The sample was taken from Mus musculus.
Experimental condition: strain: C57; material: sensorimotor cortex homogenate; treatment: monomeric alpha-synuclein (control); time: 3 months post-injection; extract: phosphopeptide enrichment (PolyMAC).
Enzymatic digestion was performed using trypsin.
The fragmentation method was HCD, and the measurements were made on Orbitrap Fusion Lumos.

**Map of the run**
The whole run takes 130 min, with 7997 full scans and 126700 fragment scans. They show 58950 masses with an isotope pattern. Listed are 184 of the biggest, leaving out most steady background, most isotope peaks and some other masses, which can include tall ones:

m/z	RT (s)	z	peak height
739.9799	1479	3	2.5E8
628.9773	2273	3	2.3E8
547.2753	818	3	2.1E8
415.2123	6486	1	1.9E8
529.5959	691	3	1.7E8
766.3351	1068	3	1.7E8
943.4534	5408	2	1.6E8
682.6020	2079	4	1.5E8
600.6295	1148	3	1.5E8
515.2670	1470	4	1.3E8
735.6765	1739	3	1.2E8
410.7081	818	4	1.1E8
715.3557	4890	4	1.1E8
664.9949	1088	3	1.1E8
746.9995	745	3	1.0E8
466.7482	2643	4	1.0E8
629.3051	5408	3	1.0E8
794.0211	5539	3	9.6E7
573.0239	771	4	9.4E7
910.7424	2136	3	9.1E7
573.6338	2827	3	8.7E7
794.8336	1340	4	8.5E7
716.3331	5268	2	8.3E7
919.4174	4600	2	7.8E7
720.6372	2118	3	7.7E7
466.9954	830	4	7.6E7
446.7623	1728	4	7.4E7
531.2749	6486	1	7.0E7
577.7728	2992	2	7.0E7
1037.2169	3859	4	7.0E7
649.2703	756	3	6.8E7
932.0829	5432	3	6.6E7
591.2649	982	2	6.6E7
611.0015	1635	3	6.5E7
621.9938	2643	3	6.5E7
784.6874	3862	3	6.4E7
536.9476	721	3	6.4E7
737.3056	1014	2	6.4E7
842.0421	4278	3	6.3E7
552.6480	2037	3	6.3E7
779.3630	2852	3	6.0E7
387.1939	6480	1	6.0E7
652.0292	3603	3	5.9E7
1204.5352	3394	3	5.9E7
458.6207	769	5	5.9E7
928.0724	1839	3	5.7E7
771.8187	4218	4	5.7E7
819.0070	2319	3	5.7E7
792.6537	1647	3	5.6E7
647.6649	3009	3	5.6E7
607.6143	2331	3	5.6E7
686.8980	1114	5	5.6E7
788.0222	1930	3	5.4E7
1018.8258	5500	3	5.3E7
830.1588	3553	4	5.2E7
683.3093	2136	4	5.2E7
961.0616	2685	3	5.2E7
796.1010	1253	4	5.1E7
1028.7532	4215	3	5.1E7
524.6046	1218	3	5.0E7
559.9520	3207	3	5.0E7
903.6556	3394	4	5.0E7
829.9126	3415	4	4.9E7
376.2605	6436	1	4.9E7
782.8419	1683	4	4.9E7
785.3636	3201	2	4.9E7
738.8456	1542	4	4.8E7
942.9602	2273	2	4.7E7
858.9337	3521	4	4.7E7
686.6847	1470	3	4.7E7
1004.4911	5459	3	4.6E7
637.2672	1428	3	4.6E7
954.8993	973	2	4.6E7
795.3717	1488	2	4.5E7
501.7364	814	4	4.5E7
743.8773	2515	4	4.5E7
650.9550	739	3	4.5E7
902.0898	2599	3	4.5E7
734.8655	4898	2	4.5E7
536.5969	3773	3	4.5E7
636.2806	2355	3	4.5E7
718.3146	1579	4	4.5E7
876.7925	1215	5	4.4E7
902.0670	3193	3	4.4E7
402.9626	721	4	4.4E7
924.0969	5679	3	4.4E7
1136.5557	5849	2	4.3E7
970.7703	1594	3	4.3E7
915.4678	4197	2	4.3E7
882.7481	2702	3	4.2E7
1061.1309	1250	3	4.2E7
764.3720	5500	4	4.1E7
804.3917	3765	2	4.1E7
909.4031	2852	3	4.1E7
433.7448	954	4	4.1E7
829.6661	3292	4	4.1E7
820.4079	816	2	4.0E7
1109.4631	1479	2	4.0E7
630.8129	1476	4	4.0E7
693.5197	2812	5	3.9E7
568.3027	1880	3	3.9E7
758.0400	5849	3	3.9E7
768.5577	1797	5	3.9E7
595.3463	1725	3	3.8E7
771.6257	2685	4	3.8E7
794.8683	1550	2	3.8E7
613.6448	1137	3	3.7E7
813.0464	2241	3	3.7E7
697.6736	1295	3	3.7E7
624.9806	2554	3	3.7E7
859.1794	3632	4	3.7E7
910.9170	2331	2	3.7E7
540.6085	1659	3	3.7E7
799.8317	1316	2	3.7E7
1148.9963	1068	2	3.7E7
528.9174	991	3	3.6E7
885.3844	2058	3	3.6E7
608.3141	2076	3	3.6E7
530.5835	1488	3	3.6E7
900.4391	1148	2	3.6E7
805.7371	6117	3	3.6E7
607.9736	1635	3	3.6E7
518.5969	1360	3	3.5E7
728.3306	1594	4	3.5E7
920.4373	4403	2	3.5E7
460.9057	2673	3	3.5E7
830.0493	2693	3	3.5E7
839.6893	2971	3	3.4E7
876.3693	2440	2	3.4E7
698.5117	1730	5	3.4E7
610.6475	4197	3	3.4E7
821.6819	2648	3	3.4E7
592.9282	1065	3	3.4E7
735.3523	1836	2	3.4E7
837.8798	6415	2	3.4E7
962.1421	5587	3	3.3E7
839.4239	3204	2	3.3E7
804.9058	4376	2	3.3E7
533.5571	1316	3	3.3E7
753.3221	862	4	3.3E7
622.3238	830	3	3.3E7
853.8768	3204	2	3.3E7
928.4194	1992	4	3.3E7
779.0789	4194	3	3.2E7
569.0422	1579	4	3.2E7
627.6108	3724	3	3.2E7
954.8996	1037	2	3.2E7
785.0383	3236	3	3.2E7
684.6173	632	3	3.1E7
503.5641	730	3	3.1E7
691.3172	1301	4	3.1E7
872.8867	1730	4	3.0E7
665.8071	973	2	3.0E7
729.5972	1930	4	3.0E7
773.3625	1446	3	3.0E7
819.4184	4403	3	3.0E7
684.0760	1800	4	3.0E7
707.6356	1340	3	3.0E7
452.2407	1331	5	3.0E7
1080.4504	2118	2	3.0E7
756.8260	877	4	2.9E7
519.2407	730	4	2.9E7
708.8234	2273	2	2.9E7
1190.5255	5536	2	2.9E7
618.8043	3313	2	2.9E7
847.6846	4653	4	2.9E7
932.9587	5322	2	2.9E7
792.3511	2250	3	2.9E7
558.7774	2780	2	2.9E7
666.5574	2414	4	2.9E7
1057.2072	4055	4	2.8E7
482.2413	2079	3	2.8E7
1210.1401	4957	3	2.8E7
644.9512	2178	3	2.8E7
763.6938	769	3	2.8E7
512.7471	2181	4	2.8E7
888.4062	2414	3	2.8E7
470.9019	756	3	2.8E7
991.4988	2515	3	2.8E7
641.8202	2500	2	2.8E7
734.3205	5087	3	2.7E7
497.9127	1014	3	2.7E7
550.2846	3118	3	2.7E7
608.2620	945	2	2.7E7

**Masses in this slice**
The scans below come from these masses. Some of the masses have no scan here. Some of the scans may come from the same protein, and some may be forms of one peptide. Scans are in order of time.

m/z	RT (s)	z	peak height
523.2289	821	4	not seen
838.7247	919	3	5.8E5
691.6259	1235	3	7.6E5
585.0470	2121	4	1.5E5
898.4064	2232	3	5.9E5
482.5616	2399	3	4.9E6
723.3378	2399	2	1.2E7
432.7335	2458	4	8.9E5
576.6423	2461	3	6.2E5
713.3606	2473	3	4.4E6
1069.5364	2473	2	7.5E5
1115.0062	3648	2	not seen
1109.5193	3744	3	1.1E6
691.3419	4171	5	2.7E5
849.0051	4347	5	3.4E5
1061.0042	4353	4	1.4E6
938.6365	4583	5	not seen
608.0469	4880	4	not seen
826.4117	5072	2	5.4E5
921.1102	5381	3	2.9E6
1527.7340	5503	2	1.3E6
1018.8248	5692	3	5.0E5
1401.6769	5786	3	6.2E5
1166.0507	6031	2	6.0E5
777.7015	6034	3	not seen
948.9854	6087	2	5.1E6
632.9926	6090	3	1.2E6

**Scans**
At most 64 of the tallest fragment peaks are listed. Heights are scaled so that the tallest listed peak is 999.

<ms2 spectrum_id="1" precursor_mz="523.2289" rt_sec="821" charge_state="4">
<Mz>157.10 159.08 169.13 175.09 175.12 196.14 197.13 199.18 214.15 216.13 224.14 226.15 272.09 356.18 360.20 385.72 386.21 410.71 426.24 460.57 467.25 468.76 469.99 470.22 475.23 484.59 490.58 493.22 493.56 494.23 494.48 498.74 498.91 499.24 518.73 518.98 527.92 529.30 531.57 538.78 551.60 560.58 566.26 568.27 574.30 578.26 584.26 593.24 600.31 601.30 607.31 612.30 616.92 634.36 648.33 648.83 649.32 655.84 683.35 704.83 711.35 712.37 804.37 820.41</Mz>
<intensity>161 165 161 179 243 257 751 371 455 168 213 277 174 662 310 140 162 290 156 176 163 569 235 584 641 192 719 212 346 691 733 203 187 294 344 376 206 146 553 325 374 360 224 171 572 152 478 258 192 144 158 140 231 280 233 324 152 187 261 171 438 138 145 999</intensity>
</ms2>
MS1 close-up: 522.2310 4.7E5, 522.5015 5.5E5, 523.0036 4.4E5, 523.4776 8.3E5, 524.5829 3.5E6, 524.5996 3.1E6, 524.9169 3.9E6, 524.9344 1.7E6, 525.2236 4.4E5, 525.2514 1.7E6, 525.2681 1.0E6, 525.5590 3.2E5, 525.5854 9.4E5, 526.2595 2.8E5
Assignment: QIASDS(+79.97)PHAS(+79.97)PKHVDANR
Probability correct: 0.65
Competing matches: QIAS(+79.97)DSPHAS(+79.97)PKHVDANR (prob. 0.30)
Same sequence; the site is what is uncertain.
Source protein: Protein TANC2 (Tanc2, A2A690)
Explained peaks for the leading candidate:
m/z 175.12: y1
m/z 214.15: a2
m/z 224.14: b2-H2O
m/z 356.18: y6^2+
m/z 360.20: y3
m/z 468.76: y8^2+
m/z 470.22: y12^3+
m/z 475.23: y4
m/z 498.74: precursor-H3PO4^4+
m/z 518.73: precursor-H2O^4+
m/z 518.98: precursor-NH3^4+
m/z 538.78: y10-H3PO4^2+
m/z 574.30: y5
m/z 584.26: b6-H3PO4
m/z 593.24: y15^3+
m/z 607.31: y11-H3PO4^2+
m/z 616.92: y16^3+
m/z 655.84: y12-H3PO4^2+
m/z 704.83: y12^2+
m/z 711.35: y6

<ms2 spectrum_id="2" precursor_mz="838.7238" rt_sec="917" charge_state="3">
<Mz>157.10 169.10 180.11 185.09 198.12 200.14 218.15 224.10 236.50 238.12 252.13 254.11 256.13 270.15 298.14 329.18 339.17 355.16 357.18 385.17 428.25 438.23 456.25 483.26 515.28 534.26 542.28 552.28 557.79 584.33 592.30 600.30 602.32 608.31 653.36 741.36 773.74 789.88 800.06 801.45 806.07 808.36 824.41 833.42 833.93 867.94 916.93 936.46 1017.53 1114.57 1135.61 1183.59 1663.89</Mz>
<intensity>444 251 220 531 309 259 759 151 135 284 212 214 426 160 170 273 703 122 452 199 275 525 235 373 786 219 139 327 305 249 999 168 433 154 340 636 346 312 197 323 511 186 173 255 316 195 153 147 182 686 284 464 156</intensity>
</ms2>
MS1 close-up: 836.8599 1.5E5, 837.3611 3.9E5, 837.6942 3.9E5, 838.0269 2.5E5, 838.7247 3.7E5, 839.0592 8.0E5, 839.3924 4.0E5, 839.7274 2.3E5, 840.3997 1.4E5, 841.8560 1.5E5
Assignment: APEGKWSC(+57.02)PHC(+57.02)EKEGVQWEAK via the M+1 peak
Probability correct: 0.75
Source protein: Chromodomain helicase DNA binding protein 3 (Chd3, B1AR17), if the peptide is right
Explained peaks:
m/z 169.10: b2
m/z 200.14: y2-H2O
m/z 218.15: y2
m/z 270.15: a3
m/z 298.14: b3
m/z 329.18: y3-H2O
m/z 355.16: b4
m/z 483.26: b5

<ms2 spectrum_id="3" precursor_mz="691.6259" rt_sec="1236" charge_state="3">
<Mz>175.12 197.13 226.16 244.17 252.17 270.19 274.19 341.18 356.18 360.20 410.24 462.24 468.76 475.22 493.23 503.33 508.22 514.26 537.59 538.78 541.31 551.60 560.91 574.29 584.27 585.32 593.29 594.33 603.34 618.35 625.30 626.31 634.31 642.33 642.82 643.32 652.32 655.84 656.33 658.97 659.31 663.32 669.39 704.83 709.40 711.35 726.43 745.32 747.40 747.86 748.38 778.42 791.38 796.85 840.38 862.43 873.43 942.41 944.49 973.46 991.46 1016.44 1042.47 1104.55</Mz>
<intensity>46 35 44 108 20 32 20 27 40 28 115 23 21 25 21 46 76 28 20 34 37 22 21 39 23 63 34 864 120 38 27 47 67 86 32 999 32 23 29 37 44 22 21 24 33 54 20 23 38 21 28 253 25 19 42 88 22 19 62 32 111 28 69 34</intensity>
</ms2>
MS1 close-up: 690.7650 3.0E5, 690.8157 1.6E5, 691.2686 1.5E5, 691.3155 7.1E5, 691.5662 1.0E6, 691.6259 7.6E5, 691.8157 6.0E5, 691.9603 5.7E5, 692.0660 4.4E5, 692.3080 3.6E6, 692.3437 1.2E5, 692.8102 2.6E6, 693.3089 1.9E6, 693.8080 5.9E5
Assignment: (-17.03)-QIASDS(+79.97)PHAS(+79.97)PKHVDANR
Probability correct: 0.85
Source protein: Protein TANC2 (Tanc2, A2A690)
Explained peaks:
m/z 175.12: y1
m/z 197.13: a2
m/z 356.18: y6^2+
m/z 360.20: y3
m/z 468.76: y8^2+
m/z 475.22: y4
m/z 538.78: y10-H3PO4^2+
m/z 574.29: y5
m/z 655.84: y12-H3PO4^2+
m/z 658.97: precursor-H3PO4^3+
m/z 704.83: y12^2+
m/z 711.35: y6
m/z 796.85: y14-H3PO4^2+
m/z 840.38: y15-H3PO4^2+

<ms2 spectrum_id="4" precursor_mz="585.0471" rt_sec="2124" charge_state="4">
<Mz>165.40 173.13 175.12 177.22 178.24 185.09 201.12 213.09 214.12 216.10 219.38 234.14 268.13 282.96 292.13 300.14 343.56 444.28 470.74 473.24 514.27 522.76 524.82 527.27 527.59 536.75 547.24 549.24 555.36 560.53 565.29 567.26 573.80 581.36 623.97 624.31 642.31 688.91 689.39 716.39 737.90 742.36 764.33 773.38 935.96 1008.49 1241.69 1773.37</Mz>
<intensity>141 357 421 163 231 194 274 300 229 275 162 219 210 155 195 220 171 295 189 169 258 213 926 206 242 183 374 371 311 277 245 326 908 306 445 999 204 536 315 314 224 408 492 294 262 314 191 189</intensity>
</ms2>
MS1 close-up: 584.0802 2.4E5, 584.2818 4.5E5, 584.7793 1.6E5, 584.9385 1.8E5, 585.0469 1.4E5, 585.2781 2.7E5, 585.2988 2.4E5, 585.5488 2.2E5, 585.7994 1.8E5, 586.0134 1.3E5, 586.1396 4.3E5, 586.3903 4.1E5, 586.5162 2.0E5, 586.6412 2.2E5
Assignment: YQQETNVSQLPGRPKS(+79.97)PLSK
Probability correct: 0.90
Source protein: Protein TANC2 (Tanc2, A2A690)
Explained peaks:
m/z 234.14: y2
m/z 292.13: b2
m/z 444.28: y4
m/z 524.82: y10-H3PO4^2+
m/z 549.24: b4
m/z 565.29: y10-NH3^2+
m/z 573.80: y10^2+
m/z 581.36: y11-H3PO4^2+
m/z 688.91: y13-H3PO4^2+
m/z 737.90: y13^2+
m/z 742.36: b13-H2O^2+
m/z 764.33: b6
m/z 1241.69: y11-H2O

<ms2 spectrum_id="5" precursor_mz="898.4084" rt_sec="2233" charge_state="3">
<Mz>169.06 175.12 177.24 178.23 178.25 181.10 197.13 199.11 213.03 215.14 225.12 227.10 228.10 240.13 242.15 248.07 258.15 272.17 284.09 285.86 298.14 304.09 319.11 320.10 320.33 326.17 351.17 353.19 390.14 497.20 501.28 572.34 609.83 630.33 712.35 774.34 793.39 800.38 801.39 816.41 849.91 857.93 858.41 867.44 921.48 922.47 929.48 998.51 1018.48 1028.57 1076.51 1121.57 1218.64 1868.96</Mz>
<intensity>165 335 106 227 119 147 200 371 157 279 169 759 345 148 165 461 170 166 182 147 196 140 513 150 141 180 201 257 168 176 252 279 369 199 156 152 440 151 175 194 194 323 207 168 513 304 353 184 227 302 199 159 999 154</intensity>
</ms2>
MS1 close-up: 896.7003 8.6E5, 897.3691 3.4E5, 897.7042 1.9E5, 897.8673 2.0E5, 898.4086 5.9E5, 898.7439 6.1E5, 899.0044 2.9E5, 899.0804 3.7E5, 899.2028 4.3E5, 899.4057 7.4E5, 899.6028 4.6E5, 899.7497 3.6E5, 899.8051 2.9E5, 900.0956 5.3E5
Assignment: ELQGDGPPSS(+79.97)PTNDPTVKYETQPR
Probability correct: 0.75
Competing matches: ELQGDGPPSSPT(+79.97)NDPTVKYETQPR (prob. 0.10)
Same sequence; the site is what is uncertain.
Source protein: Chromodomain helicase DNA binding protein 3 (Chd3, B1AR17)
Explained peaks for the leading candidate:
m/z 175.12: y1
m/z 215.14: a2
m/z 225.12: b2-H2O
m/z 272.17: y2
m/z 353.19: b3-H2O
m/z 501.28: y4
m/z 609.83: y10^2+
m/z 630.33: y5
m/z 793.39: y6
m/z 857.93: y15-H3PO4^2+
m/z 921.48: y7
m/z 998.51: y18-H3PO4^2+
m/z 1121.57: y9
m/z 1218.64: y10

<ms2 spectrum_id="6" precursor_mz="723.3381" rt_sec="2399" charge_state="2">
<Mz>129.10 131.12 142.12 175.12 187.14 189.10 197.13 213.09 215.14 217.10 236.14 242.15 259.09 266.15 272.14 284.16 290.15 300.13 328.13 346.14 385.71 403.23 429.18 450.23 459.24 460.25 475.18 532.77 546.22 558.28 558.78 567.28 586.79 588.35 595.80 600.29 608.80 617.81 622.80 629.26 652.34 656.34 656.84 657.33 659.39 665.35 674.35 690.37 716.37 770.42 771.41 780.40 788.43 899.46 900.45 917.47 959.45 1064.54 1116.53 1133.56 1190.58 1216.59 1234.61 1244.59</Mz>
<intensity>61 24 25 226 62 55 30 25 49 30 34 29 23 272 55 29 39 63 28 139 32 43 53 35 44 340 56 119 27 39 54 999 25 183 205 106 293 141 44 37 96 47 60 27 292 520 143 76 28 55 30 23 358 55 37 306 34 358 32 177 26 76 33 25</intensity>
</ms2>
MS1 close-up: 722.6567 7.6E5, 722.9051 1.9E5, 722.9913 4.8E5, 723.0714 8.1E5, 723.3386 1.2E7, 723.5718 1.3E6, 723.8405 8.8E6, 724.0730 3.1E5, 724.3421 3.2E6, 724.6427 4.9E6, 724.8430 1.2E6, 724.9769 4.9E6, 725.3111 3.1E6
Assignment: ITS(+79.97)FEEAKGLDR
Probability correct: 0.99
Source protein: Protein phosphatase 3 catalytic subunit alpha (Ppp3ca, P63328)
Explained peaks:
m/z 175.12: y1
m/z 187.14: a2
m/z 197.13: b2-H2O
m/z 215.14: b2
m/z 259.09: int(EE)
m/z 284.16: b3-H3PO4
m/z 290.15: y2
m/z 385.71: y7-H2O^2+
m/z 403.23: y3
m/z 450.23: y8-H2O^2+
m/z 459.24: y8^2+
m/z 460.25: y4
m/z 532.77: y9^2+
m/z 567.28: y10-H3PO4^2+
m/z 588.35: y5
m/z 617.81: y11-H3PO4^2+
m/z 659.39: y6
m/z 674.35: precursor-H3PO4^2+
m/z 770.42: y7-H2O
m/z 771.41: y7-NH3
m/z 788.43: y7
m/z 899.46: y8-H2O
m/z 900.45: y8-NH3
m/z 917.47: y8
m/z 1064.54: y9
m/z 1133.56: y10-H3PO4
m/z 1234.61: y11-H3PO4

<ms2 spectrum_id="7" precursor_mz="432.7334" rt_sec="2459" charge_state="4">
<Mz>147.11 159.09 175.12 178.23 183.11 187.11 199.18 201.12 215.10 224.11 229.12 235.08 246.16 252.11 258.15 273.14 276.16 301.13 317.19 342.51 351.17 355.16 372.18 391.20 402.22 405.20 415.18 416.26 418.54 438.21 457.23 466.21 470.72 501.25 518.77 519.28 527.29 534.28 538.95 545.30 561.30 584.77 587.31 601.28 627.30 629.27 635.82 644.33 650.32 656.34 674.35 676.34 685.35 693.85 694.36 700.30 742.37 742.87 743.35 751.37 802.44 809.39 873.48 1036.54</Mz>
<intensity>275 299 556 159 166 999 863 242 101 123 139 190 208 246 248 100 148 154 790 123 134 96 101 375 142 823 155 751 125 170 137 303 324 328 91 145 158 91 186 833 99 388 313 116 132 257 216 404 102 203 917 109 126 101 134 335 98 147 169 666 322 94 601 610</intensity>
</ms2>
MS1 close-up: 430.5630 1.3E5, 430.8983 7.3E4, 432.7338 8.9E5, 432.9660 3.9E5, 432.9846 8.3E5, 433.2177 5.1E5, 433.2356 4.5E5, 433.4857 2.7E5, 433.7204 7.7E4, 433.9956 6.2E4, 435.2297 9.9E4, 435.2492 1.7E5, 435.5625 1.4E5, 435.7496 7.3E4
Assignment: LIDVNHYAKEEVAAR
Probability correct: 0.99
Source protein: Spectrin alpha chain, non-erythrocytic 1 (Sptan1, P16546)
Explained peaks:
m/z 175.12: y1
m/z 187.11: int(DV-CO)
m/z 199.18: a2
m/z 201.12: int(ID-CO)
m/z 215.10: int(DV)
m/z 224.11: int(NH-CO)
m/z 229.12: int(ID)
m/z 246.16: y2
m/z 252.11: int(NH)
m/z 258.15: int(KE)
m/z 273.14: int(HY-CO)
m/z 301.13: int(HY)
m/z 317.19: y3
m/z 416.26: y4
m/z 466.21: int(DVNH)
m/z 501.25: y13^3+
m/z 518.77: y9^2+
m/z 519.28: b9-NH3^2+
m/z 527.29: y5-H2O
m/z 538.95: y14^3+
m/z 545.30: y5
m/z 587.31: y10^2+
m/z 635.82: y11-NH3^2+
m/z 644.33: y11^2+
m/z 656.34: y6-H2O
m/z 674.35: y6
m/z 685.35: y12-NH3^2+
m/z 693.85: y12^2+
m/z 694.36: y12^2+ 13C
m/z 742.37: y13-H2O^2+
m/z 742.87: y13-NH3^2+
m/z 751.37: y13^2+
m/z 802.44: y7
m/z 873.48: y8
m/z 1036.54: y9

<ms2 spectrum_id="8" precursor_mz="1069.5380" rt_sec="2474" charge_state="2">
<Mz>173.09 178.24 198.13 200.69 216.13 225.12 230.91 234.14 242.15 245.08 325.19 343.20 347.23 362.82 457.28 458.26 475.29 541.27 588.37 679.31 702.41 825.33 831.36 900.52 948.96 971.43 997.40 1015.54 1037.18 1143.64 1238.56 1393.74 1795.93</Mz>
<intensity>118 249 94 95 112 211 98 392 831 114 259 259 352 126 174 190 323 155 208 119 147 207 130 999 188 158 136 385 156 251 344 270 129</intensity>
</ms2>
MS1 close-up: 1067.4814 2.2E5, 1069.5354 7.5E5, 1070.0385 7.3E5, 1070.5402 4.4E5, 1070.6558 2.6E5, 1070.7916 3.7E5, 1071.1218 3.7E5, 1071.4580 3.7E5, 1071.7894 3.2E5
Assignment: LQTASDESYKDPTNIQLSK
Probability correct: 0.99
Source protein: a variant or close relative of Spectrin alpha chain, non-erythrocytic 1 (Sptan1, P16546)
Explained peaks:
m/z 173.09: int(TA)
m/z 216.13: y2-H2O
m/z 225.12: b2-NH3
m/z 234.14: y2
m/z 242.15: b2
m/z 245.08: int(DE)
m/z 325.19: b3-H2O
m/z 343.20: b3
m/z 347.23: y3
m/z 457.28: y4-H2O
m/z 458.26: y4-NH3
m/z 475.29: y4
m/z 588.37: y5
m/z 702.41: y6
m/z 900.52: y8
m/z 948.96: y17^2+
m/z 1015.54: y9
m/z 1143.64: y10
m/z 1238.56: b11
m/z 1393.74: y12

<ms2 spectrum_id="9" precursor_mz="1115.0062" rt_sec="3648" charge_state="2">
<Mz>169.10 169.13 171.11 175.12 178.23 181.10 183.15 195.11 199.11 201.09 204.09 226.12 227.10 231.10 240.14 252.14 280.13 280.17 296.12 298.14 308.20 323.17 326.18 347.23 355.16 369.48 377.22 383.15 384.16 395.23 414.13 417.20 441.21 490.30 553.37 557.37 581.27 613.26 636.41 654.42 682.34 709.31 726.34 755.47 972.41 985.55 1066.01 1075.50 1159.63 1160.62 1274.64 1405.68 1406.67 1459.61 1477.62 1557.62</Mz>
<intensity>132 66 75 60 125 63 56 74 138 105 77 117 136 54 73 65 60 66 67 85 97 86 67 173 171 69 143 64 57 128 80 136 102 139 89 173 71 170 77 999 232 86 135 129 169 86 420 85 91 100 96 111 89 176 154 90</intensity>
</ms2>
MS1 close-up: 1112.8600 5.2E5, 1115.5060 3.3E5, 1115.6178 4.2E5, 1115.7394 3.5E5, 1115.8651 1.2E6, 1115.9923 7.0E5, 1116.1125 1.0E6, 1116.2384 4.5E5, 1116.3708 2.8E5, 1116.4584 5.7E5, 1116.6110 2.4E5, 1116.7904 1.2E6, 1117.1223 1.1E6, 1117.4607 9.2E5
Assignment: KAGS(+79.97)DGDIMDSSTETPPISIK
Probability correct: 0.99
Source protein: Isoform 2 of Capping protein, Arp2/3 and myosin-I linker protein 2 (Carmil2, Q3V3V9-2) (or a close relative)
Explained peaks:
m/z 171.11: int(TP-CO)
m/z 181.10: int(TP-H2O)
m/z 195.11: int(PP)
m/z 199.11: int(TP)
m/z 231.10: int(TE)
m/z 240.14: b3-NH3
m/z 308.20: int(PPI)
m/z 326.18: b4-H3PO4
m/z 347.23: y3
m/z 441.21: b5-H3PO4
m/z 557.37: y5
m/z 613.26: b7-H3PO4
m/z 636.41: y6-H2O
m/z 654.42: y6
m/z 726.34: b8-H3PO4
m/z 755.47: y7
m/z 972.41: b10-H3PO4
m/z 985.55: y9
m/z 1066.01: precursor-H3PO4^2+
m/z 1159.63: y11
m/z 1160.62: y11 13C
m/z 1274.64: y12
m/z 1405.68: y13
m/z 1477.62: b15-H3PO4

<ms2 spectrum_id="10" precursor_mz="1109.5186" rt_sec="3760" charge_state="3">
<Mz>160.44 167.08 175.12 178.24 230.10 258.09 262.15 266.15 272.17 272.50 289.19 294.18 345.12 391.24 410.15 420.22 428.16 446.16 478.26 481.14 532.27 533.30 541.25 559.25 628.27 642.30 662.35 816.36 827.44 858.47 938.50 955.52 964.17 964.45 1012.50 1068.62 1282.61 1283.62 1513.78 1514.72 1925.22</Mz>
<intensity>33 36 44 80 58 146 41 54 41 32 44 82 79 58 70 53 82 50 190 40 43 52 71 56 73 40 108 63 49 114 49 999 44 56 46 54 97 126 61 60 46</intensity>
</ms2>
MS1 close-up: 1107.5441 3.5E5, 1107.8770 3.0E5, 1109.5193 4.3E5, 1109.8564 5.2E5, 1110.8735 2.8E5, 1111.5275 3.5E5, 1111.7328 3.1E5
Assignment: ISPC(+57.02)STLTSSTAS(+79.97)PPASSPC(+57.02)STLPPVSTNAAAK via the M+1 peak
Probability correct: 0.15
Competing matches: ISPC(+57.02)STLTSSTASPPASS(+79.97)PC(+57.02)STLPPVSTNAAAK via the M+1 peak (prob. 0.10); IS(+79.97)PC(+57.02)STLTSSTASPPASSPC(+57.02)STLPPVSTNAAAK via the M+1 peak (prob. 0.10)
Same sequence; the site is what is uncertain.
Source protein: Protein TANC2 (Tanc2, A2A690), if the peptide is right
Explained peaks for the leading candidate:
m/z 230.10: int(PC(+57.02)-CO)
m/z 258.09: int(PC(+57.02))
m/z 266.15: int(PPA)
m/z 289.19: y3
m/z 294.18: int(PPV)
m/z 345.12: int(SPC(+57.02))
m/z 478.26: y10^2+
m/z 559.25: int(PC(+57.02)STL)
m/z 628.27: b6-H2O
m/z 662.35: y7
m/z 858.47: y9
m/z 938.50: y10-NH3
m/z 955.52: y10
m/z 1068.62: y11
m/z 1513.78: y15

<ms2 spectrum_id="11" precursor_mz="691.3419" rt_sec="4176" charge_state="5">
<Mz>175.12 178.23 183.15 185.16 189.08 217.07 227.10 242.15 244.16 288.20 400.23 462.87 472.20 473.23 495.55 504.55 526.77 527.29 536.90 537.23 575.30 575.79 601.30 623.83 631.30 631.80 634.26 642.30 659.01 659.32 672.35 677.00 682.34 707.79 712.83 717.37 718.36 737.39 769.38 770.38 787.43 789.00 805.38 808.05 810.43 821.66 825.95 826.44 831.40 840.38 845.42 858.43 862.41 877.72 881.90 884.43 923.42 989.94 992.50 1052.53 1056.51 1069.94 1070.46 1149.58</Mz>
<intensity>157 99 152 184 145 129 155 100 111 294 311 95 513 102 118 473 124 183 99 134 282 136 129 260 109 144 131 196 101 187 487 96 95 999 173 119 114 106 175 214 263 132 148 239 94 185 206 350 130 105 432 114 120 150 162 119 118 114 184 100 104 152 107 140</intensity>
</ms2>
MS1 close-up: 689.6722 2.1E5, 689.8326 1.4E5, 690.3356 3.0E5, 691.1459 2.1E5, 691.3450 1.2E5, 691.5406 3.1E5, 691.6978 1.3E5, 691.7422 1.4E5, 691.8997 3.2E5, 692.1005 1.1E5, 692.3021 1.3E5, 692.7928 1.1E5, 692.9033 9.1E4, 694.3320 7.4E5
Assignment: DRHS(+79.97)PPSC(+57.02)HLFPPPPPPLPPPPPPDKDDIR
Probability correct: 0.80
Competing matches: DRHSPPS(+79.97)C(+57.02)HLFPPPPPPLPPPPPPDKDDIR (prob. 0.10)
Same sequence; the site is what is uncertain.
Source protein: Chromodomain helicase DNA binding protein 3 (Chd3, B1AR17)
Explained peaks for the leading candidate:
m/z 175.12: y1
m/z 288.20: y2
m/z 472.20: b11^3+
m/z 504.55: b12^3+
m/z 526.77: y9^2+
m/z 536.90: b13^3+
m/z 537.23: b13^3+ 13C
m/z 575.30: y10^2+
m/z 601.30: int(PPPPPD)
m/z 623.83: y11^2+
m/z 634.26: b10^2+
m/z 672.35: y12^2+
m/z 707.79: b11^2+
m/z 825.95: y15^2+
m/z 826.44: y15^2+ 13C
m/z 858.43: y7
m/z 989.94: b17-H2O^2+
m/z 1052.53: y9
m/z 1149.58: y10

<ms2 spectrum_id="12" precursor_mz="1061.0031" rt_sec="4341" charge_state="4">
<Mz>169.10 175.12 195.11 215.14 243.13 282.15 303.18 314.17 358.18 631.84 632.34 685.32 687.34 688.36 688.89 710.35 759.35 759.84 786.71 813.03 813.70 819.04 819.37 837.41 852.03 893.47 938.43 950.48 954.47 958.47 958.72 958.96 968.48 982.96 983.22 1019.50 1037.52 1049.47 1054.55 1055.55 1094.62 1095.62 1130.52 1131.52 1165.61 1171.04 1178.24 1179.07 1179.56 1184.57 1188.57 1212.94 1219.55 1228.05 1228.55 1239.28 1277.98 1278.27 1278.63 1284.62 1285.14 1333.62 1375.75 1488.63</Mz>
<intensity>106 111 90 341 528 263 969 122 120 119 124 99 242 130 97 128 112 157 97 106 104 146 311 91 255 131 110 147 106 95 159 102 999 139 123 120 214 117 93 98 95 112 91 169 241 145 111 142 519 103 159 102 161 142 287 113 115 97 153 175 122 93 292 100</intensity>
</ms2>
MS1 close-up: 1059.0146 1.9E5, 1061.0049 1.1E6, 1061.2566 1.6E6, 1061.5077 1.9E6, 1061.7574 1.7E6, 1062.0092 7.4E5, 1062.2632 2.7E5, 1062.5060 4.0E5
Assignment: LEAPPSPSLGSGLGSKPLPPYPTEPSS(+79.97)PERS(+79.97)PPSPATDQR
Probability correct: 0.45
Competing matches: LEAPPSPSLGSGLGSKPLPPYPT(+79.97)EPSSPERS(+79.97)PPSPATDQR (prob. 0.15); LEAPPSPSLGSGLGSKPLPPYPTEPS(+79.97)SPERS(+79.97)PPSPATDQR (prob. 0.15); LEAPPSPSLGSGLGSKPLPPYPTEPSS(+79.97)PERSPPS(+79.97)PATDQR (prob. 0.05)
Same sequence; the site is what is uncertain.
Source protein: Isoform 2 of Capping protein, Arp2/3 and myosin-I linker protein 2 (Carmil2, Q3V3V9-2) (or a close relative)
Explained peaks for the leading candidate:
m/z 175.12: y1
m/z 215.14: a2
m/z 243.13: b2
m/z 282.15: int(PPS)
m/z 303.18: y2
m/z 314.17: b3
m/z 358.18: int(PPY)
m/z 685.32: int(PPYPTE)
m/z 687.34: y6
m/z 710.35: y13-H3PO4^2+
m/z 759.35: y13^2+
m/z 759.84: y13^2+ 13C
m/z 968.48: y9
m/z 1049.47: y19-H3PO4^2+
m/z 1228.05: y22-H3PO4^2+
m/z 1228.55: y22-H3PO4^2+ 13C
m/z 1333.62: y38^3+

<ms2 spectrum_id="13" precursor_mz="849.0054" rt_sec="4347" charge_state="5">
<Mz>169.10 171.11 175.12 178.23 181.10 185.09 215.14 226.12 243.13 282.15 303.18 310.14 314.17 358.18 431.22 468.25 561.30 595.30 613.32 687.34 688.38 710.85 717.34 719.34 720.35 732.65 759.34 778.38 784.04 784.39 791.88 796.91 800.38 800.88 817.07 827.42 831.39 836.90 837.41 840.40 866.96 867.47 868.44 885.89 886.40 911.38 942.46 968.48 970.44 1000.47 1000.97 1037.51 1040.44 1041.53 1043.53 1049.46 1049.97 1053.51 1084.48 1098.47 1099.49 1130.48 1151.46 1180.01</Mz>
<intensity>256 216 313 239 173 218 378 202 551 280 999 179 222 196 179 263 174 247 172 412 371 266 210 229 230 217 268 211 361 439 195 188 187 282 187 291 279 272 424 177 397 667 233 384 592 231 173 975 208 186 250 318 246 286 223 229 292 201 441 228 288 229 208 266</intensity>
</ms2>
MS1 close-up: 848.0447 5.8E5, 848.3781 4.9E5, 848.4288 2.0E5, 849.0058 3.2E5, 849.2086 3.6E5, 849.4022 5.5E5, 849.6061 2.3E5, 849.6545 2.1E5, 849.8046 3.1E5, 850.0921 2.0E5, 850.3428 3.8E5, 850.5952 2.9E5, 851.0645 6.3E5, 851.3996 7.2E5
Assignment: LEAPPSPSLGSGLGSKPLPPYPTEPSS(+79.97)PERS(+79.97)PPSPATDQR
Probability correct: 0.60
Competing matches: LEAPPSPSLGSGLGSKPLPPYPTEPS(+79.97)SPERS(+79.97)PPSPATDQR (prob. 0.25)
Same sequence; the site is what is uncertain.
Source protein: Isoform 2 of Capping protein, Arp2/3 and myosin-I linker protein 2 (Carmil2, Q3V3V9-2) (or a close relative)
Explained peaks for the leading candidate:
m/z 175.12: y1
m/z 215.14: a2
m/z 243.13: b2
m/z 282.15: int(PPS)
m/z 303.18: y2
m/z 314.17: b3
m/z 358.18: int(PPY)
m/z 595.30: b6
m/z 687.34: y6
m/z 732.65: y19^3+
m/z 759.34: y13^2+
m/z 885.89: y16-H3PO4^2+
m/z 886.40: y16-H3PO4^2+ 13C
m/z 968.48: y9
m/z 1037.51: y10-H3PO4
m/z 1049.46: y19-H3PO4^2+
m/z 1098.47: y19^2+

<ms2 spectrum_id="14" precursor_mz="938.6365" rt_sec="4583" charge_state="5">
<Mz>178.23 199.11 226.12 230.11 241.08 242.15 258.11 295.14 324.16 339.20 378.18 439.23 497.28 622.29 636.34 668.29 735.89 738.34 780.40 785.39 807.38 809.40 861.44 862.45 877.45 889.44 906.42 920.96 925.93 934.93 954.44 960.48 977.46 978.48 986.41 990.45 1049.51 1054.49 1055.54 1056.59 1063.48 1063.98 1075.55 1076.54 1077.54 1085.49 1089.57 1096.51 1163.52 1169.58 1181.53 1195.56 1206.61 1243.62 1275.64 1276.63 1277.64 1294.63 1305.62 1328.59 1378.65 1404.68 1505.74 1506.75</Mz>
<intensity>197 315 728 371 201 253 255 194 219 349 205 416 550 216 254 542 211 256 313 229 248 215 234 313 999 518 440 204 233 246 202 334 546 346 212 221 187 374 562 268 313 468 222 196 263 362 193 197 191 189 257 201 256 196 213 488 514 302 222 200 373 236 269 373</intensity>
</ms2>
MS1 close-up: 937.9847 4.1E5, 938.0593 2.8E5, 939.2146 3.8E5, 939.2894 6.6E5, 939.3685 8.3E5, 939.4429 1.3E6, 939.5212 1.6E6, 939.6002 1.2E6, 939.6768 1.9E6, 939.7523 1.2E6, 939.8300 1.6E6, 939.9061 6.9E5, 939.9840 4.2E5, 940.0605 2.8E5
Assignment: no reliable match

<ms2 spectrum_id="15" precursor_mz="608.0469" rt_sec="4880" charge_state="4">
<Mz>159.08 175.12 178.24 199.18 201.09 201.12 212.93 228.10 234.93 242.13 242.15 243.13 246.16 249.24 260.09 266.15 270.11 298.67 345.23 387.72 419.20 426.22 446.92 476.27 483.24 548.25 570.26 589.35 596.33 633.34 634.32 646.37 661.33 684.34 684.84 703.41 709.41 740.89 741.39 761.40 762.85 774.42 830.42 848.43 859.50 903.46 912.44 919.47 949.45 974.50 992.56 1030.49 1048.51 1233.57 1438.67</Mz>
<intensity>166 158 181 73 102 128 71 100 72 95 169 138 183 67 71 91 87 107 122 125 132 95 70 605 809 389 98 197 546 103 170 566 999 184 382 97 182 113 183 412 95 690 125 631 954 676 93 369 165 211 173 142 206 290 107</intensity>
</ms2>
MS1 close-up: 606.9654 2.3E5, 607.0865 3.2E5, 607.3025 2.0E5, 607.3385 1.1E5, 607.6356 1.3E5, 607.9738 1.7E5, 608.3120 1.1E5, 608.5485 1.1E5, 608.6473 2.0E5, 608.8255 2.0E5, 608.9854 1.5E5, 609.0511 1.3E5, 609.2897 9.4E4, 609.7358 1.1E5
Assignment: SASAEAANEIHY(+79.97)IPSVLIGGHGR
Probability correct: 0.55
Competing matches: SAS(+79.97)AEAANEIHYIPSVLIGGHGR (prob. 0.30)
Same sequence; the site is what is uncertain.
Source protein: Astrotactin-1 (Astn1, Q61137)
Explained peaks for the leading candidate:
m/z 159.08: b2
m/z 175.12: y1
m/z 228.10: b3-H2O
m/z 242.13: y5^2+
m/z 298.67: y6^2+
m/z 426.22: y4
m/z 483.24: y5
m/z 596.33: y6
m/z 709.41: y7
m/z 912.44: y16-H2O^2+
m/z 992.56: y10
m/z 1048.51: y19-NH3^2+
Likely co-fragmented peptide: RFDEILEASDGIMVAR/3 at m/z 607.98, with y2 246.16, y3 345.23, b3 419.20, y4 476.27, b4 548.25, y5 589.35, y6 646.37, b5 661.33, y7 761.40, b6 774.42, y8 848.43, b7 903.46, y9 919.47, b8 974.50, b11 1233.57

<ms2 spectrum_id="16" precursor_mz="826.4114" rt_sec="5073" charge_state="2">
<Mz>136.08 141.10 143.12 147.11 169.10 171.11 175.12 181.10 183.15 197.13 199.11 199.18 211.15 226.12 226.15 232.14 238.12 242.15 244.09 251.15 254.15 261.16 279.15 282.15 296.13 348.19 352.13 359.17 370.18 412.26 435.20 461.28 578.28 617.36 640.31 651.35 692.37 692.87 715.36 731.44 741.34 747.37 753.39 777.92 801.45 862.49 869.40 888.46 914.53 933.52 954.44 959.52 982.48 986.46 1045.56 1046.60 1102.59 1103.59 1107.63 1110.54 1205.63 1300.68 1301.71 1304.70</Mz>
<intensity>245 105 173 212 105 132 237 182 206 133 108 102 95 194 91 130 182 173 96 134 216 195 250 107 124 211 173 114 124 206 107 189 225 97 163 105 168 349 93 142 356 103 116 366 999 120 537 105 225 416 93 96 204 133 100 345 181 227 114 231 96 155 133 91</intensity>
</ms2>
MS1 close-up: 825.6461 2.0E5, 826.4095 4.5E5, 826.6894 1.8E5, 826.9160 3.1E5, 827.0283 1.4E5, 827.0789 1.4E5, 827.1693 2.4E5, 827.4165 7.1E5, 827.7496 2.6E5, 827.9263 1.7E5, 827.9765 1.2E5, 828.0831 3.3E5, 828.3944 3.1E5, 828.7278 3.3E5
Assignment: GLT(+79.97)PTGMLPSGVLSGGK
Probability correct: 0.99
Source protein: Protein phosphatase 3 catalytic subunit alpha (Ppp3ca, P63328)
Explained peaks:
m/z 143.12: a2
m/z 147.11: y1
m/z 171.11: b2
m/z 254.15: b3-H3PO4
m/z 261.16: y3
m/z 348.19: y4
m/z 352.13: b3
m/z 461.28: y5
m/z 617.36: y7
m/z 640.31: b7-H3PO4
m/z 692.37: y15-H3PO4^2+
m/z 753.39: b8-H3PO4
m/z 801.45: y9
m/z 914.53: y10
m/z 1045.56: y11
m/z 1102.59: y12
m/z 1103.59: y12 13C
m/z 1300.68: y14
Likely co-fragmented peptide: FSNEEIAMATVTALR/2 at m/z 826.92, with y1 175.12, y7 731.44, y8 862.49, y9 933.52, y10 1046.60

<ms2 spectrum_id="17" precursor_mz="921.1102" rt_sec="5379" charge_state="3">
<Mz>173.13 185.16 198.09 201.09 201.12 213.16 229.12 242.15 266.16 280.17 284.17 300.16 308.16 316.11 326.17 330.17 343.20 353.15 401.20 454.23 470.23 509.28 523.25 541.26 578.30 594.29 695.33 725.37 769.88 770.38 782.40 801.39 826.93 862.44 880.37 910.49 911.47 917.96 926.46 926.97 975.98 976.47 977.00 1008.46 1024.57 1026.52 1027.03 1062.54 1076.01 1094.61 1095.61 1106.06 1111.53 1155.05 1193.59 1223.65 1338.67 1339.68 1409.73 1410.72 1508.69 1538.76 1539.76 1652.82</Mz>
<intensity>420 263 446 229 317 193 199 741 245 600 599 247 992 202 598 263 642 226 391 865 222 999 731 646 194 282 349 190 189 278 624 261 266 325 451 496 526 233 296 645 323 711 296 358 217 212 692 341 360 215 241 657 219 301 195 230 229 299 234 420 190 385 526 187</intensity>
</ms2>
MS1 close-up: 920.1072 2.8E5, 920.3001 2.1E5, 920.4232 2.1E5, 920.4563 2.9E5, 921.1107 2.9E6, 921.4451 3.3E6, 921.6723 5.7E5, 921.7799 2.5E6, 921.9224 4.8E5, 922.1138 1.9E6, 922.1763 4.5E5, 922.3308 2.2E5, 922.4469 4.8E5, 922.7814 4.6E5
Assignment: (-17.03)-QTLQSATVEAIEADEAIKGFS(+79.97)PQHK
Probability correct: 0.99
Source protein: Protein phosphatase 3 catalytic subunit alpha (Ppp3ca, P63328)
Explained peaks:
m/z 173.13: int(TV-CO)
m/z 201.09: int(EA)
m/z 201.12: int(TV)
m/z 229.12: int(VE)
m/z 242.15: int(LQ)
m/z 266.16: y2-H2O
m/z 284.17: y2
m/z 300.16: int(VEA)
m/z 308.16: b3-H2O
m/z 316.11: int(EAD)
m/z 326.17: b3
m/z 330.17: int(TVE)
m/z 343.20: int(TLQ)
m/z 401.20: int(ATVE)
m/z 454.23: b4
m/z 509.28: y4
m/z 523.25: b5-H2O
m/z 541.26: b5
m/z 578.30: y5-H3PO4
m/z 594.29: b6-H2O
m/z 695.33: b7-H2O
m/z 725.37: y6-H3PO4
m/z 769.88: y14-H3PO4^2+
m/z 770.38: y14-H3PO4^2+ 13C
m/z 782.40: y7-H3PO4
m/z 880.37: y7
m/z 910.49: y8-H3PO4
m/z 926.46: y17-H3PO4^2+
m/z 926.97: y17-H3PO4^2+ 13C
m/z 1008.46: y8
m/z 1026.52: y19-H3PO4^2+
m/z 1094.61: y10-H3PO4
m/z 1095.61: y10-H3PO4 13C
m/z 1223.65: y11-H3PO4
m/z 1338.67: y12-H3PO4
m/z 1339.68: y12-H3PO4 13C
m/z 1409.73: y13-H3PO4
m/z 1538.76: y14-H3PO4
m/z 1539.76: y14-H3PO4 13C

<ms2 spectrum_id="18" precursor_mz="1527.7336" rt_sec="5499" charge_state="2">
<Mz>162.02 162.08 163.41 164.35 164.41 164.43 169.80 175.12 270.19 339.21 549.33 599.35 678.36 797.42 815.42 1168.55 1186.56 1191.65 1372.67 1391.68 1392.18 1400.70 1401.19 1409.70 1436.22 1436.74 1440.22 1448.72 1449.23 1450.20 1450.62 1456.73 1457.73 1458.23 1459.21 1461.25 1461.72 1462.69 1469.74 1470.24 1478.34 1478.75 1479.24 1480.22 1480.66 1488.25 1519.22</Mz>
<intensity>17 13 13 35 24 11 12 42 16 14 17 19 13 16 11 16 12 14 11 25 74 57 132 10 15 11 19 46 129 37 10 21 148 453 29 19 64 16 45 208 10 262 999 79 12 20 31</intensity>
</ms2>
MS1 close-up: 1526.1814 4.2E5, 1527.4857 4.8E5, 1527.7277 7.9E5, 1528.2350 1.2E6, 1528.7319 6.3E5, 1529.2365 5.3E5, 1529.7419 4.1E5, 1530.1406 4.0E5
Assignment: RLSLESEGANEGAT(+79.97)AAPELSALEEAFRR
Probability correct: 0.50
Competing matches: RLSLESEGANEGATAAPELS(+79.97)ALEEAFRR (prob. 0.20); RLSLES(+79.97)EGANEGATAAPELSALEEAFRR (prob. 0.15)
Same sequence; the site is what is uncertain.
Source protein: Tubulin polymerization-promoting protein (Tppp, Q7TQD2)
Explained peaks for the leading candidate:
m/z 175.12: y1
m/z 270.19: b2
m/z 339.21: b3-H2O
m/z 549.33: y4
m/z 599.35: b5
m/z 678.36: y5
m/z 797.42: b7-H2O
m/z 815.42: b7
m/z 1168.55: b11-H2O
m/z 1186.56: b11
m/z 1191.65: y10
m/z 1391.68: b27-H3PO4^2+
m/z 1392.18: b27-H3PO4^2+ 13C
m/z 1400.70: y12-NH3
m/z 1478.75: precursor-H3PO4^2+
m/z 1519.22: precursor-NH3^2+

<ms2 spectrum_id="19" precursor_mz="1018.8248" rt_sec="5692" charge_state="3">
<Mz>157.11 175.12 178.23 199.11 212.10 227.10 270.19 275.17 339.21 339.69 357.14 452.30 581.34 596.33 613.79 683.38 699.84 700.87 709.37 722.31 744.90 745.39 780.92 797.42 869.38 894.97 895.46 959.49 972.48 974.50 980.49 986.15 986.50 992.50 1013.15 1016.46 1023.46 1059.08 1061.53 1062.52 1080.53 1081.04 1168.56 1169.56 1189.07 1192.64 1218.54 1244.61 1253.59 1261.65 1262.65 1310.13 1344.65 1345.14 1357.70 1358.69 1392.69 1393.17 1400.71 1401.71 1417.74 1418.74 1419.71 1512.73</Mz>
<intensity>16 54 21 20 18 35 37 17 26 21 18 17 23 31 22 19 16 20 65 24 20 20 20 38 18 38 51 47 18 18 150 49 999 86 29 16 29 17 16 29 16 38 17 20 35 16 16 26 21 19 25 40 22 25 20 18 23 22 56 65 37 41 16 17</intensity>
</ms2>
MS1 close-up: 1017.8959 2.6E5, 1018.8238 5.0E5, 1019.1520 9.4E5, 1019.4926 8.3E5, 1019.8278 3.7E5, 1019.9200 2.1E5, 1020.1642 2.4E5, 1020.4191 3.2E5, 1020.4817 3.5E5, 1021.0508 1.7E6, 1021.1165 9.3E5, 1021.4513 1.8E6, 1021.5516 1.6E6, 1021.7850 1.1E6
Assignment: RLS(+79.97)LESEGANEGATAAPELSALEEAFRR
Probability correct: 0.95
Source protein: Tubulin polymerization-promoting protein (Tppp, Q7TQD2)
Explained peaks:
m/z 157.11: y1-H2O
m/z 175.12: y1
m/z 270.19: b2
m/z 275.17: y4^2+
m/z 339.21: b3-H3PO4
m/z 339.69: y5^2+
m/z 452.30: b4-H3PO4
m/z 581.34: b5-H3PO4
m/z 596.33: y10^2+
m/z 700.87: y12-NH3^2+
m/z 709.37: y12^2+
m/z 744.90: y13^2+
m/z 745.39: y13^2+ 13C
m/z 797.42: b7-H3PO4
m/z 894.97: y17^2+
m/z 895.46: y17^2+ 13C
m/z 959.49: y18^2+
m/z 974.50: y8-NH3
m/z 986.15: precursor-H3PO4^3+
m/z 1013.15: precursor-NH3^3+
m/z 1023.46: b9
m/z 1061.53: y9-NH3
m/z 1080.53: y21^2+
m/z 1081.04: y21^2+ 13C
m/z 1168.56: b11-H3PO4
m/z 1169.56: b11-H3PO4 13C
m/z 1189.07: b23^2+
m/z 1253.59: b24^2+
m/z 1393.17: y26^2+
m/z 1400.71: y12-NH3
m/z 1401.71: y12-NH3 13C
m/z 1417.74: y12
m/z 1418.74: y12 13C

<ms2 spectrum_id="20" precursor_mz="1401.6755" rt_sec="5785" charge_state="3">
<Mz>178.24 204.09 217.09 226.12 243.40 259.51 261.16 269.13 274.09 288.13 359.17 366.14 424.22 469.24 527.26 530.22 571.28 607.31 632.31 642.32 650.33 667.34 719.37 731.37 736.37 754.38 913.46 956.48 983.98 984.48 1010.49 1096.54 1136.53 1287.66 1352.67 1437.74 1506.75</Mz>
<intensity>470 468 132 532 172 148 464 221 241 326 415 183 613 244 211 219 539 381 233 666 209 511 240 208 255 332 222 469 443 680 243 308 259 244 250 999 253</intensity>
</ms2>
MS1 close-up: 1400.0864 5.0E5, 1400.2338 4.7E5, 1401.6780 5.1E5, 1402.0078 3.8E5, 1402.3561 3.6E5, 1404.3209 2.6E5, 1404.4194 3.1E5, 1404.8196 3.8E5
Assignment: TWAVSSVDTVLSPTSPGNLPQPESFS(+79.97)PPSSISNIAFYNK via the M+1 peak
Probability correct: 0.80
Competing matches: TWAVSSVDTVLSPTSPGNLPQPES(+79.97)FSPPSSISNIAFYNK via the M+1 peak (prob. 0.05)
Same sequence; the site is what is uncertain.
Source protein: Protein TANC2 (Tanc2, A2A690)
Explained peaks for the leading candidate:
m/z 226.12: int(PQ)
m/z 261.16: y2
m/z 269.13: int(PGN)
m/z 288.13: b2
m/z 359.17: b3
m/z 424.22: y3
m/z 527.26: b5-H2O
m/z 571.28: y4
m/z 642.32: y5
m/z 719.37: y13^2+
m/z 731.37: b7
m/z 956.48: y8
m/z 983.98: y18-H3PO4^2+
m/z 984.48: y18-H3PO4^2+ 13C
m/z 1096.54: y20-H3PO4^2+
m/z 1136.53: y20-H2O^2+
m/z 1437.74: y13
m/z 1506.75: y14-H3PO4

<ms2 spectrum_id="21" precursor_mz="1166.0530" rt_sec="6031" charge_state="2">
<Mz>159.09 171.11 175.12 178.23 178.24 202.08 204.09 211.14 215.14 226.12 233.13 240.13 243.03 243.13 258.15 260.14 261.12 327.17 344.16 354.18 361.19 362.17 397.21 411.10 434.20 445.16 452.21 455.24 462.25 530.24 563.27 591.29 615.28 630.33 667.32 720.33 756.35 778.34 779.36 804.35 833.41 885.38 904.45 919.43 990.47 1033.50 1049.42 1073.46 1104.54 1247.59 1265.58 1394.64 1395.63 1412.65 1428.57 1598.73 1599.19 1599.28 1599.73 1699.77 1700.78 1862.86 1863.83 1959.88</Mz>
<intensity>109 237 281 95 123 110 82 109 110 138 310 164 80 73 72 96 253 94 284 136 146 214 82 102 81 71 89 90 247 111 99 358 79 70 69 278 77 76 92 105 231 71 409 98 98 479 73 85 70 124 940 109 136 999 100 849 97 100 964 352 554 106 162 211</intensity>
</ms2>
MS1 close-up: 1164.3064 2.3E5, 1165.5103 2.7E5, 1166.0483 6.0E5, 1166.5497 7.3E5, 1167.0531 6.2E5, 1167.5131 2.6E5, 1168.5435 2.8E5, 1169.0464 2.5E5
Assignment: VASNPYTWFTMEALEETWR
Probability correct: 0.90
Source protein: Spectrin alpha chain, non-erythrocytic 1 (Sptan1, P16546)
Explained peaks:
m/z 159.09: immonium W
m/z 171.11: b2
m/z 175.12: y1
m/z 202.08: int(SN)
m/z 215.14: int(LE-CO)
m/z 233.13: int(PY-CO)
m/z 240.13: b3-H2O
m/z 243.13: int(LE)
m/z 258.15: b3
m/z 261.12: int(PY)
m/z 344.16: int(PYT-H2O)
m/z 354.18: b4-H2O
m/z 361.19: y2
m/z 362.17: int(PYT)
m/z 452.21: b5-NH3
m/z 462.25: y3
m/z 591.29: y4
m/z 615.28: b6-NH3
m/z 720.33: y5
m/z 833.41: y6
m/z 904.45: y7
m/z 919.43: b8
m/z 1033.50: y8
m/z 1265.58: y10
m/z 1394.64: y11-H2O
m/z 1395.63: y11-NH3
m/z 1412.65: y11
m/z 1598.73: y12
m/z 1599.73: y12 13C
m/z 1699.77: y13
m/z 1700.78: y13 13C
m/z 1862.86: y14
m/z 1959.88: y15

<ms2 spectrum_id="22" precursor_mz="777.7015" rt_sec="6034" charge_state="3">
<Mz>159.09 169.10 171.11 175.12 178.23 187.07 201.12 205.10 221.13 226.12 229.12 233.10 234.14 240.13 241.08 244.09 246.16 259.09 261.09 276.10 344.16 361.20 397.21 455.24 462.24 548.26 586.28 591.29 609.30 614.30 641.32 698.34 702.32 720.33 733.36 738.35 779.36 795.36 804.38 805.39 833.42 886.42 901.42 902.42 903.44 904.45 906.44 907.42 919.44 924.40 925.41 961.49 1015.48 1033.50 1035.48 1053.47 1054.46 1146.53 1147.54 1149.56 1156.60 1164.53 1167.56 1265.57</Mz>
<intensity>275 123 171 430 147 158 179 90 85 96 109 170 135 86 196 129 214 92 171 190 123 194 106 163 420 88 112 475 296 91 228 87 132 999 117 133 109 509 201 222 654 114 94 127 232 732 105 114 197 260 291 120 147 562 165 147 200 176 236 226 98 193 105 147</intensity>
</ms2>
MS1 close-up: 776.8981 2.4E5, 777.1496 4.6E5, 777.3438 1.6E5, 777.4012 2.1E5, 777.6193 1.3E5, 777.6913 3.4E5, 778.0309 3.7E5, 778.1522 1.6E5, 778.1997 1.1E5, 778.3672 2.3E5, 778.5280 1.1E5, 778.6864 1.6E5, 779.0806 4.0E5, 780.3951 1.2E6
Same neutral mass as scan 21, at another charge and at about the same time. Shared peaks include scan 21's y2, y3, y4, y5, y6, y7, y8 and y10.
Assignment: VASNPYTWFTMEALEETWR
Probability correct: 0.99
Source protein: Spectrin alpha chain, non-erythrocytic 1 (Sptan1, P16546)
Explained peaks:
m/z 159.09: immonium W
m/z 171.11: b2
m/z 175.12: y1
m/z 205.10: int(TM-CO)
m/z 233.10: int(TM)
m/z 240.13: b3-H2O
m/z 241.08: int(EE-H2O)
m/z 259.09: int(EE)
m/z 261.09: int(ME)
m/z 361.20: y2
m/z 462.24: y3
m/z 591.29: y4
m/z 614.30: b6-H2O
m/z 702.32: y5-H2O
m/z 720.33: y5
m/z 733.36: b7
m/z 833.42: y6
m/z 886.42: y7-H2O
m/z 901.42: b8-H2O
m/z 904.45: y7
m/z 919.44: b8
m/z 1015.48: y8-H2O
m/z 1033.50: y8
m/z 1146.53: y9-H2O
m/z 1147.54: y9-H2O 13C
m/z 1149.56: b10-H2O
m/z 1164.53: y9
m/z 1167.56: b10
m/z 1265.57: y10
Likely co-fragmented peptide: AFVHWYVGEGMEEGEFSEAR/3 at m/z 777.35, with y2 246.16, b4 455.24, y5 609.30, b5 641.32, y6 738.35, y7 795.36, b6 804.38, y8 924.40

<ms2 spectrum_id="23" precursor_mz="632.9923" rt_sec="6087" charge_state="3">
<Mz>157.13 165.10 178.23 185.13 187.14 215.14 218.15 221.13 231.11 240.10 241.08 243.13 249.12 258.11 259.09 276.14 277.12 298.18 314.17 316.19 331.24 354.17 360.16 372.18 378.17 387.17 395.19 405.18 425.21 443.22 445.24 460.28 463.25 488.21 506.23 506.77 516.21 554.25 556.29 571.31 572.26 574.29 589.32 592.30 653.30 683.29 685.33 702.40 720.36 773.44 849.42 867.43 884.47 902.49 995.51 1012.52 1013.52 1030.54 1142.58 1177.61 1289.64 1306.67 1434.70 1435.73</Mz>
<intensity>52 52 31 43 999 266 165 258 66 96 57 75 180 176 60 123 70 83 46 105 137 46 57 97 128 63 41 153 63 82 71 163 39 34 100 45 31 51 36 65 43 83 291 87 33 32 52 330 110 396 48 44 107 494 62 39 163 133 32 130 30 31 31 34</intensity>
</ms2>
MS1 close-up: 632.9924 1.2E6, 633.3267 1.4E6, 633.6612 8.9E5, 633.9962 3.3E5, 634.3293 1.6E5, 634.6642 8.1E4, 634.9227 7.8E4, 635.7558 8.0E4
Assignment: TITFEQFQEALEELAK
Probability correct: 0.99
Source protein: Tubulin polymerization-promoting protein (Tppp, Q7TQD2)
Explained peaks:
m/z 157.13: int(AL-CO)
m/z 185.13: int(AL)
m/z 187.14: a2
m/z 215.14: b2
m/z 218.15: y2
m/z 221.13: int(TF-CO)
m/z 231.11: int(TF-H2O)
m/z 240.10: int(EQ-H2O)
m/z 241.08: int(EE-H2O)
m/z 243.13: int(LE)
m/z 249.12: int(TF)
m/z 258.11: int(EQ)
m/z 259.09: int(EE)
m/z 276.14: int(QF)
m/z 277.12: int(FE)
m/z 298.18: b3-H2O
m/z 314.17: int(EAL)
m/z 316.19: b3
m/z 331.24: y3
m/z 354.17: int(LEE-H2O)
m/z 360.16: int(TFE-H2O)
m/z 372.18: int(LEE)
m/z 378.17: int(TFE)
m/z 387.17: int(FEQ-H2O)
m/z 405.18: int(FEQ)
m/z 443.22: int(EALE)
m/z 445.24: b4-H2O
m/z 460.28: y4
m/z 463.25: b4
m/z 506.23: int(TFEQ)
m/z 506.77: y9-H2O^2+
m/z 571.31: y5-H2O
m/z 574.29: b5-H2O
m/z 589.32: y5
m/z 592.30: b5
m/z 702.40: y6
m/z 720.36: b6
m/z 773.44: y7
m/z 849.42: b7-H2O
m/z 867.43: b7
m/z 884.47: y8-H2O
m/z 902.49: y8
m/z 1012.52: y9-H2O
m/z 1013.52: y9-NH3
m/z 1030.54: y9
m/z 1177.61: y10
m/z 1434.70: y12

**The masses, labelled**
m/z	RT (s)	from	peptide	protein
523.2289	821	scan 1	QIASDS(+79.97)PHAS(+79.97)PKHVDANR (site uncertain)	Tanc2
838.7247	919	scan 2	APEGKWSC(+57.02)PHC(+57.02)EKEGVQWEAK via the M+1 peak (uncertain)	Chd3, if the peptide is right
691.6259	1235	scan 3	(-17.03)-QIASDS(+79.97)PHAS(+79.97)PKHVDANR	Tanc2
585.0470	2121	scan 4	YQQETNVSQLPGRPKS(+79.97)PLSK	Tanc2
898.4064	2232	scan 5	ELQGDGPPSS(+79.97)PTNDPTVKYETQPR (site uncertain)	Chd3
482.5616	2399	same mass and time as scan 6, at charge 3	ITS(+79.97)FEEAKGLDR	Ppp3ca
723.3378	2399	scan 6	ITS(+79.97)FEEAKGLDR	Ppp3ca
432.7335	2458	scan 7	LIDVNHYAKEEVAAR	Sptan1
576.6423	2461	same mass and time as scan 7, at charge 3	LIDVNHYAKEEVAAR	Sptan1
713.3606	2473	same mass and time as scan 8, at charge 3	LQTASDESYKDPTNIQLSK	a variant or close relative of Sptan1
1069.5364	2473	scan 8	LQTASDESYKDPTNIQLSK	a variant or close relative of Sptan1
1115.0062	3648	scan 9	KAGS(+79.97)DGDIMDSSTETPPISIK	Carmil2 (or a close relative)
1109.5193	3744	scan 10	ISPC(+57.02)STLTSSTAS(+79.97)PPASSPC(+57.02)STLPPVSTNAAAK via the M+1 peak (only a guess)	Tanc2, if the peptide is right
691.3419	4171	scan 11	DRHS(+79.97)PPSC(+57.02)HLFPPPPPPLPPPPPPDKDDIR (site uncertain)	Chd3
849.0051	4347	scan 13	LEAPPSPSLGSGLGSKPLPPYPTEPSS(+79.97)PERS(+79.97)PPSPATDQR (site uncertain)	Carmil2 (or a close relative)
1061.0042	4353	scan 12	LEAPPSPSLGSGLGSKPLPPYPTEPSS(+79.97)PERS(+79.97)PPSPATDQR (site uncertain)	Carmil2 (or a close relative)
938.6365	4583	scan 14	no label	-
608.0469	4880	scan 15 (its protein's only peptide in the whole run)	SASAEAANEIHY(+79.97)IPSVLIGGHGR (site uncertain)	Astn1 (rests on one peptide)
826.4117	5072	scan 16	GLT(+79.97)PTGMLPSGVLSGGK	Ppp3ca
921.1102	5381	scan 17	(-17.03)-QTLQSATVEAIEADEAIKGFS(+79.97)PQHK	Ppp3ca
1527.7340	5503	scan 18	RLSLESEGANEGAT(+79.97)AAPELSALEEAFRR (site uncertain)	Tppp
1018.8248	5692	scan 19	RLS(+79.97)LESEGANEGATAAPELSALEEAFRR	Tppp
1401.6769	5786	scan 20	TWAVSSVDTVLSPTSPGNLPQPESFS(+79.97)PPSSISNIAFYNK via the M+1 peak (site uncertain)	Tanc2
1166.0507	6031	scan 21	VASNPYTWFTMEALEETWR	Sptan1
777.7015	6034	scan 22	VASNPYTWFTMEALEETWR	Sptan1
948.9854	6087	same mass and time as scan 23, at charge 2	TITFEQFQEALEELAK	Tppp
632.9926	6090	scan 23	TITFEQFQEALEELAK	Tppp

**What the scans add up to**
- Scans 1, 3, 4 and 20: 3 peptides of Protein TANC2 (Tanc2, A2A690). These scans cover residues 395-412, 1568-1587 and 1871-1909 of its 1994 residues. Scan 10 may belong here too.
- Scans 5 and 11: 2 peptides of Chromodomain helicase DNA binding protein 3 (Chd3, B1AR17). These scans cover residues 62-91 and 756-779 of its 2055 residues. Scan 2 may belong here too.
- Scans 6, 16 and 17: 3 peptides of Protein phosphatase 3 catalytic subunit alpha (Ppp3ca, P63328). These scans cover residues 425-478 of its 521 residues.
- Scans 7, 8, 21 and 22: 3 peptides of Spectrin alpha chain, non-erythrocytic 1 (Sptan1, P16546) or of its close relatives.
- Scans 9, 12 and 13: 2 peptides of Isoform 2 of Capping protein, Arp2/3 and myosin-I linker protein 2 (Carmil2, Q3V3V9-2). These scans cover residues 573-593 and 693-732 of its 738 residues. Each could also come from a close relative.
- Scans 18, 19 and 23: 2 peptides of Tubulin polymerization-promoting protein (Tppp, Q7TQD2). These scans cover residues 29-56 and 109-124 of its 218 residues.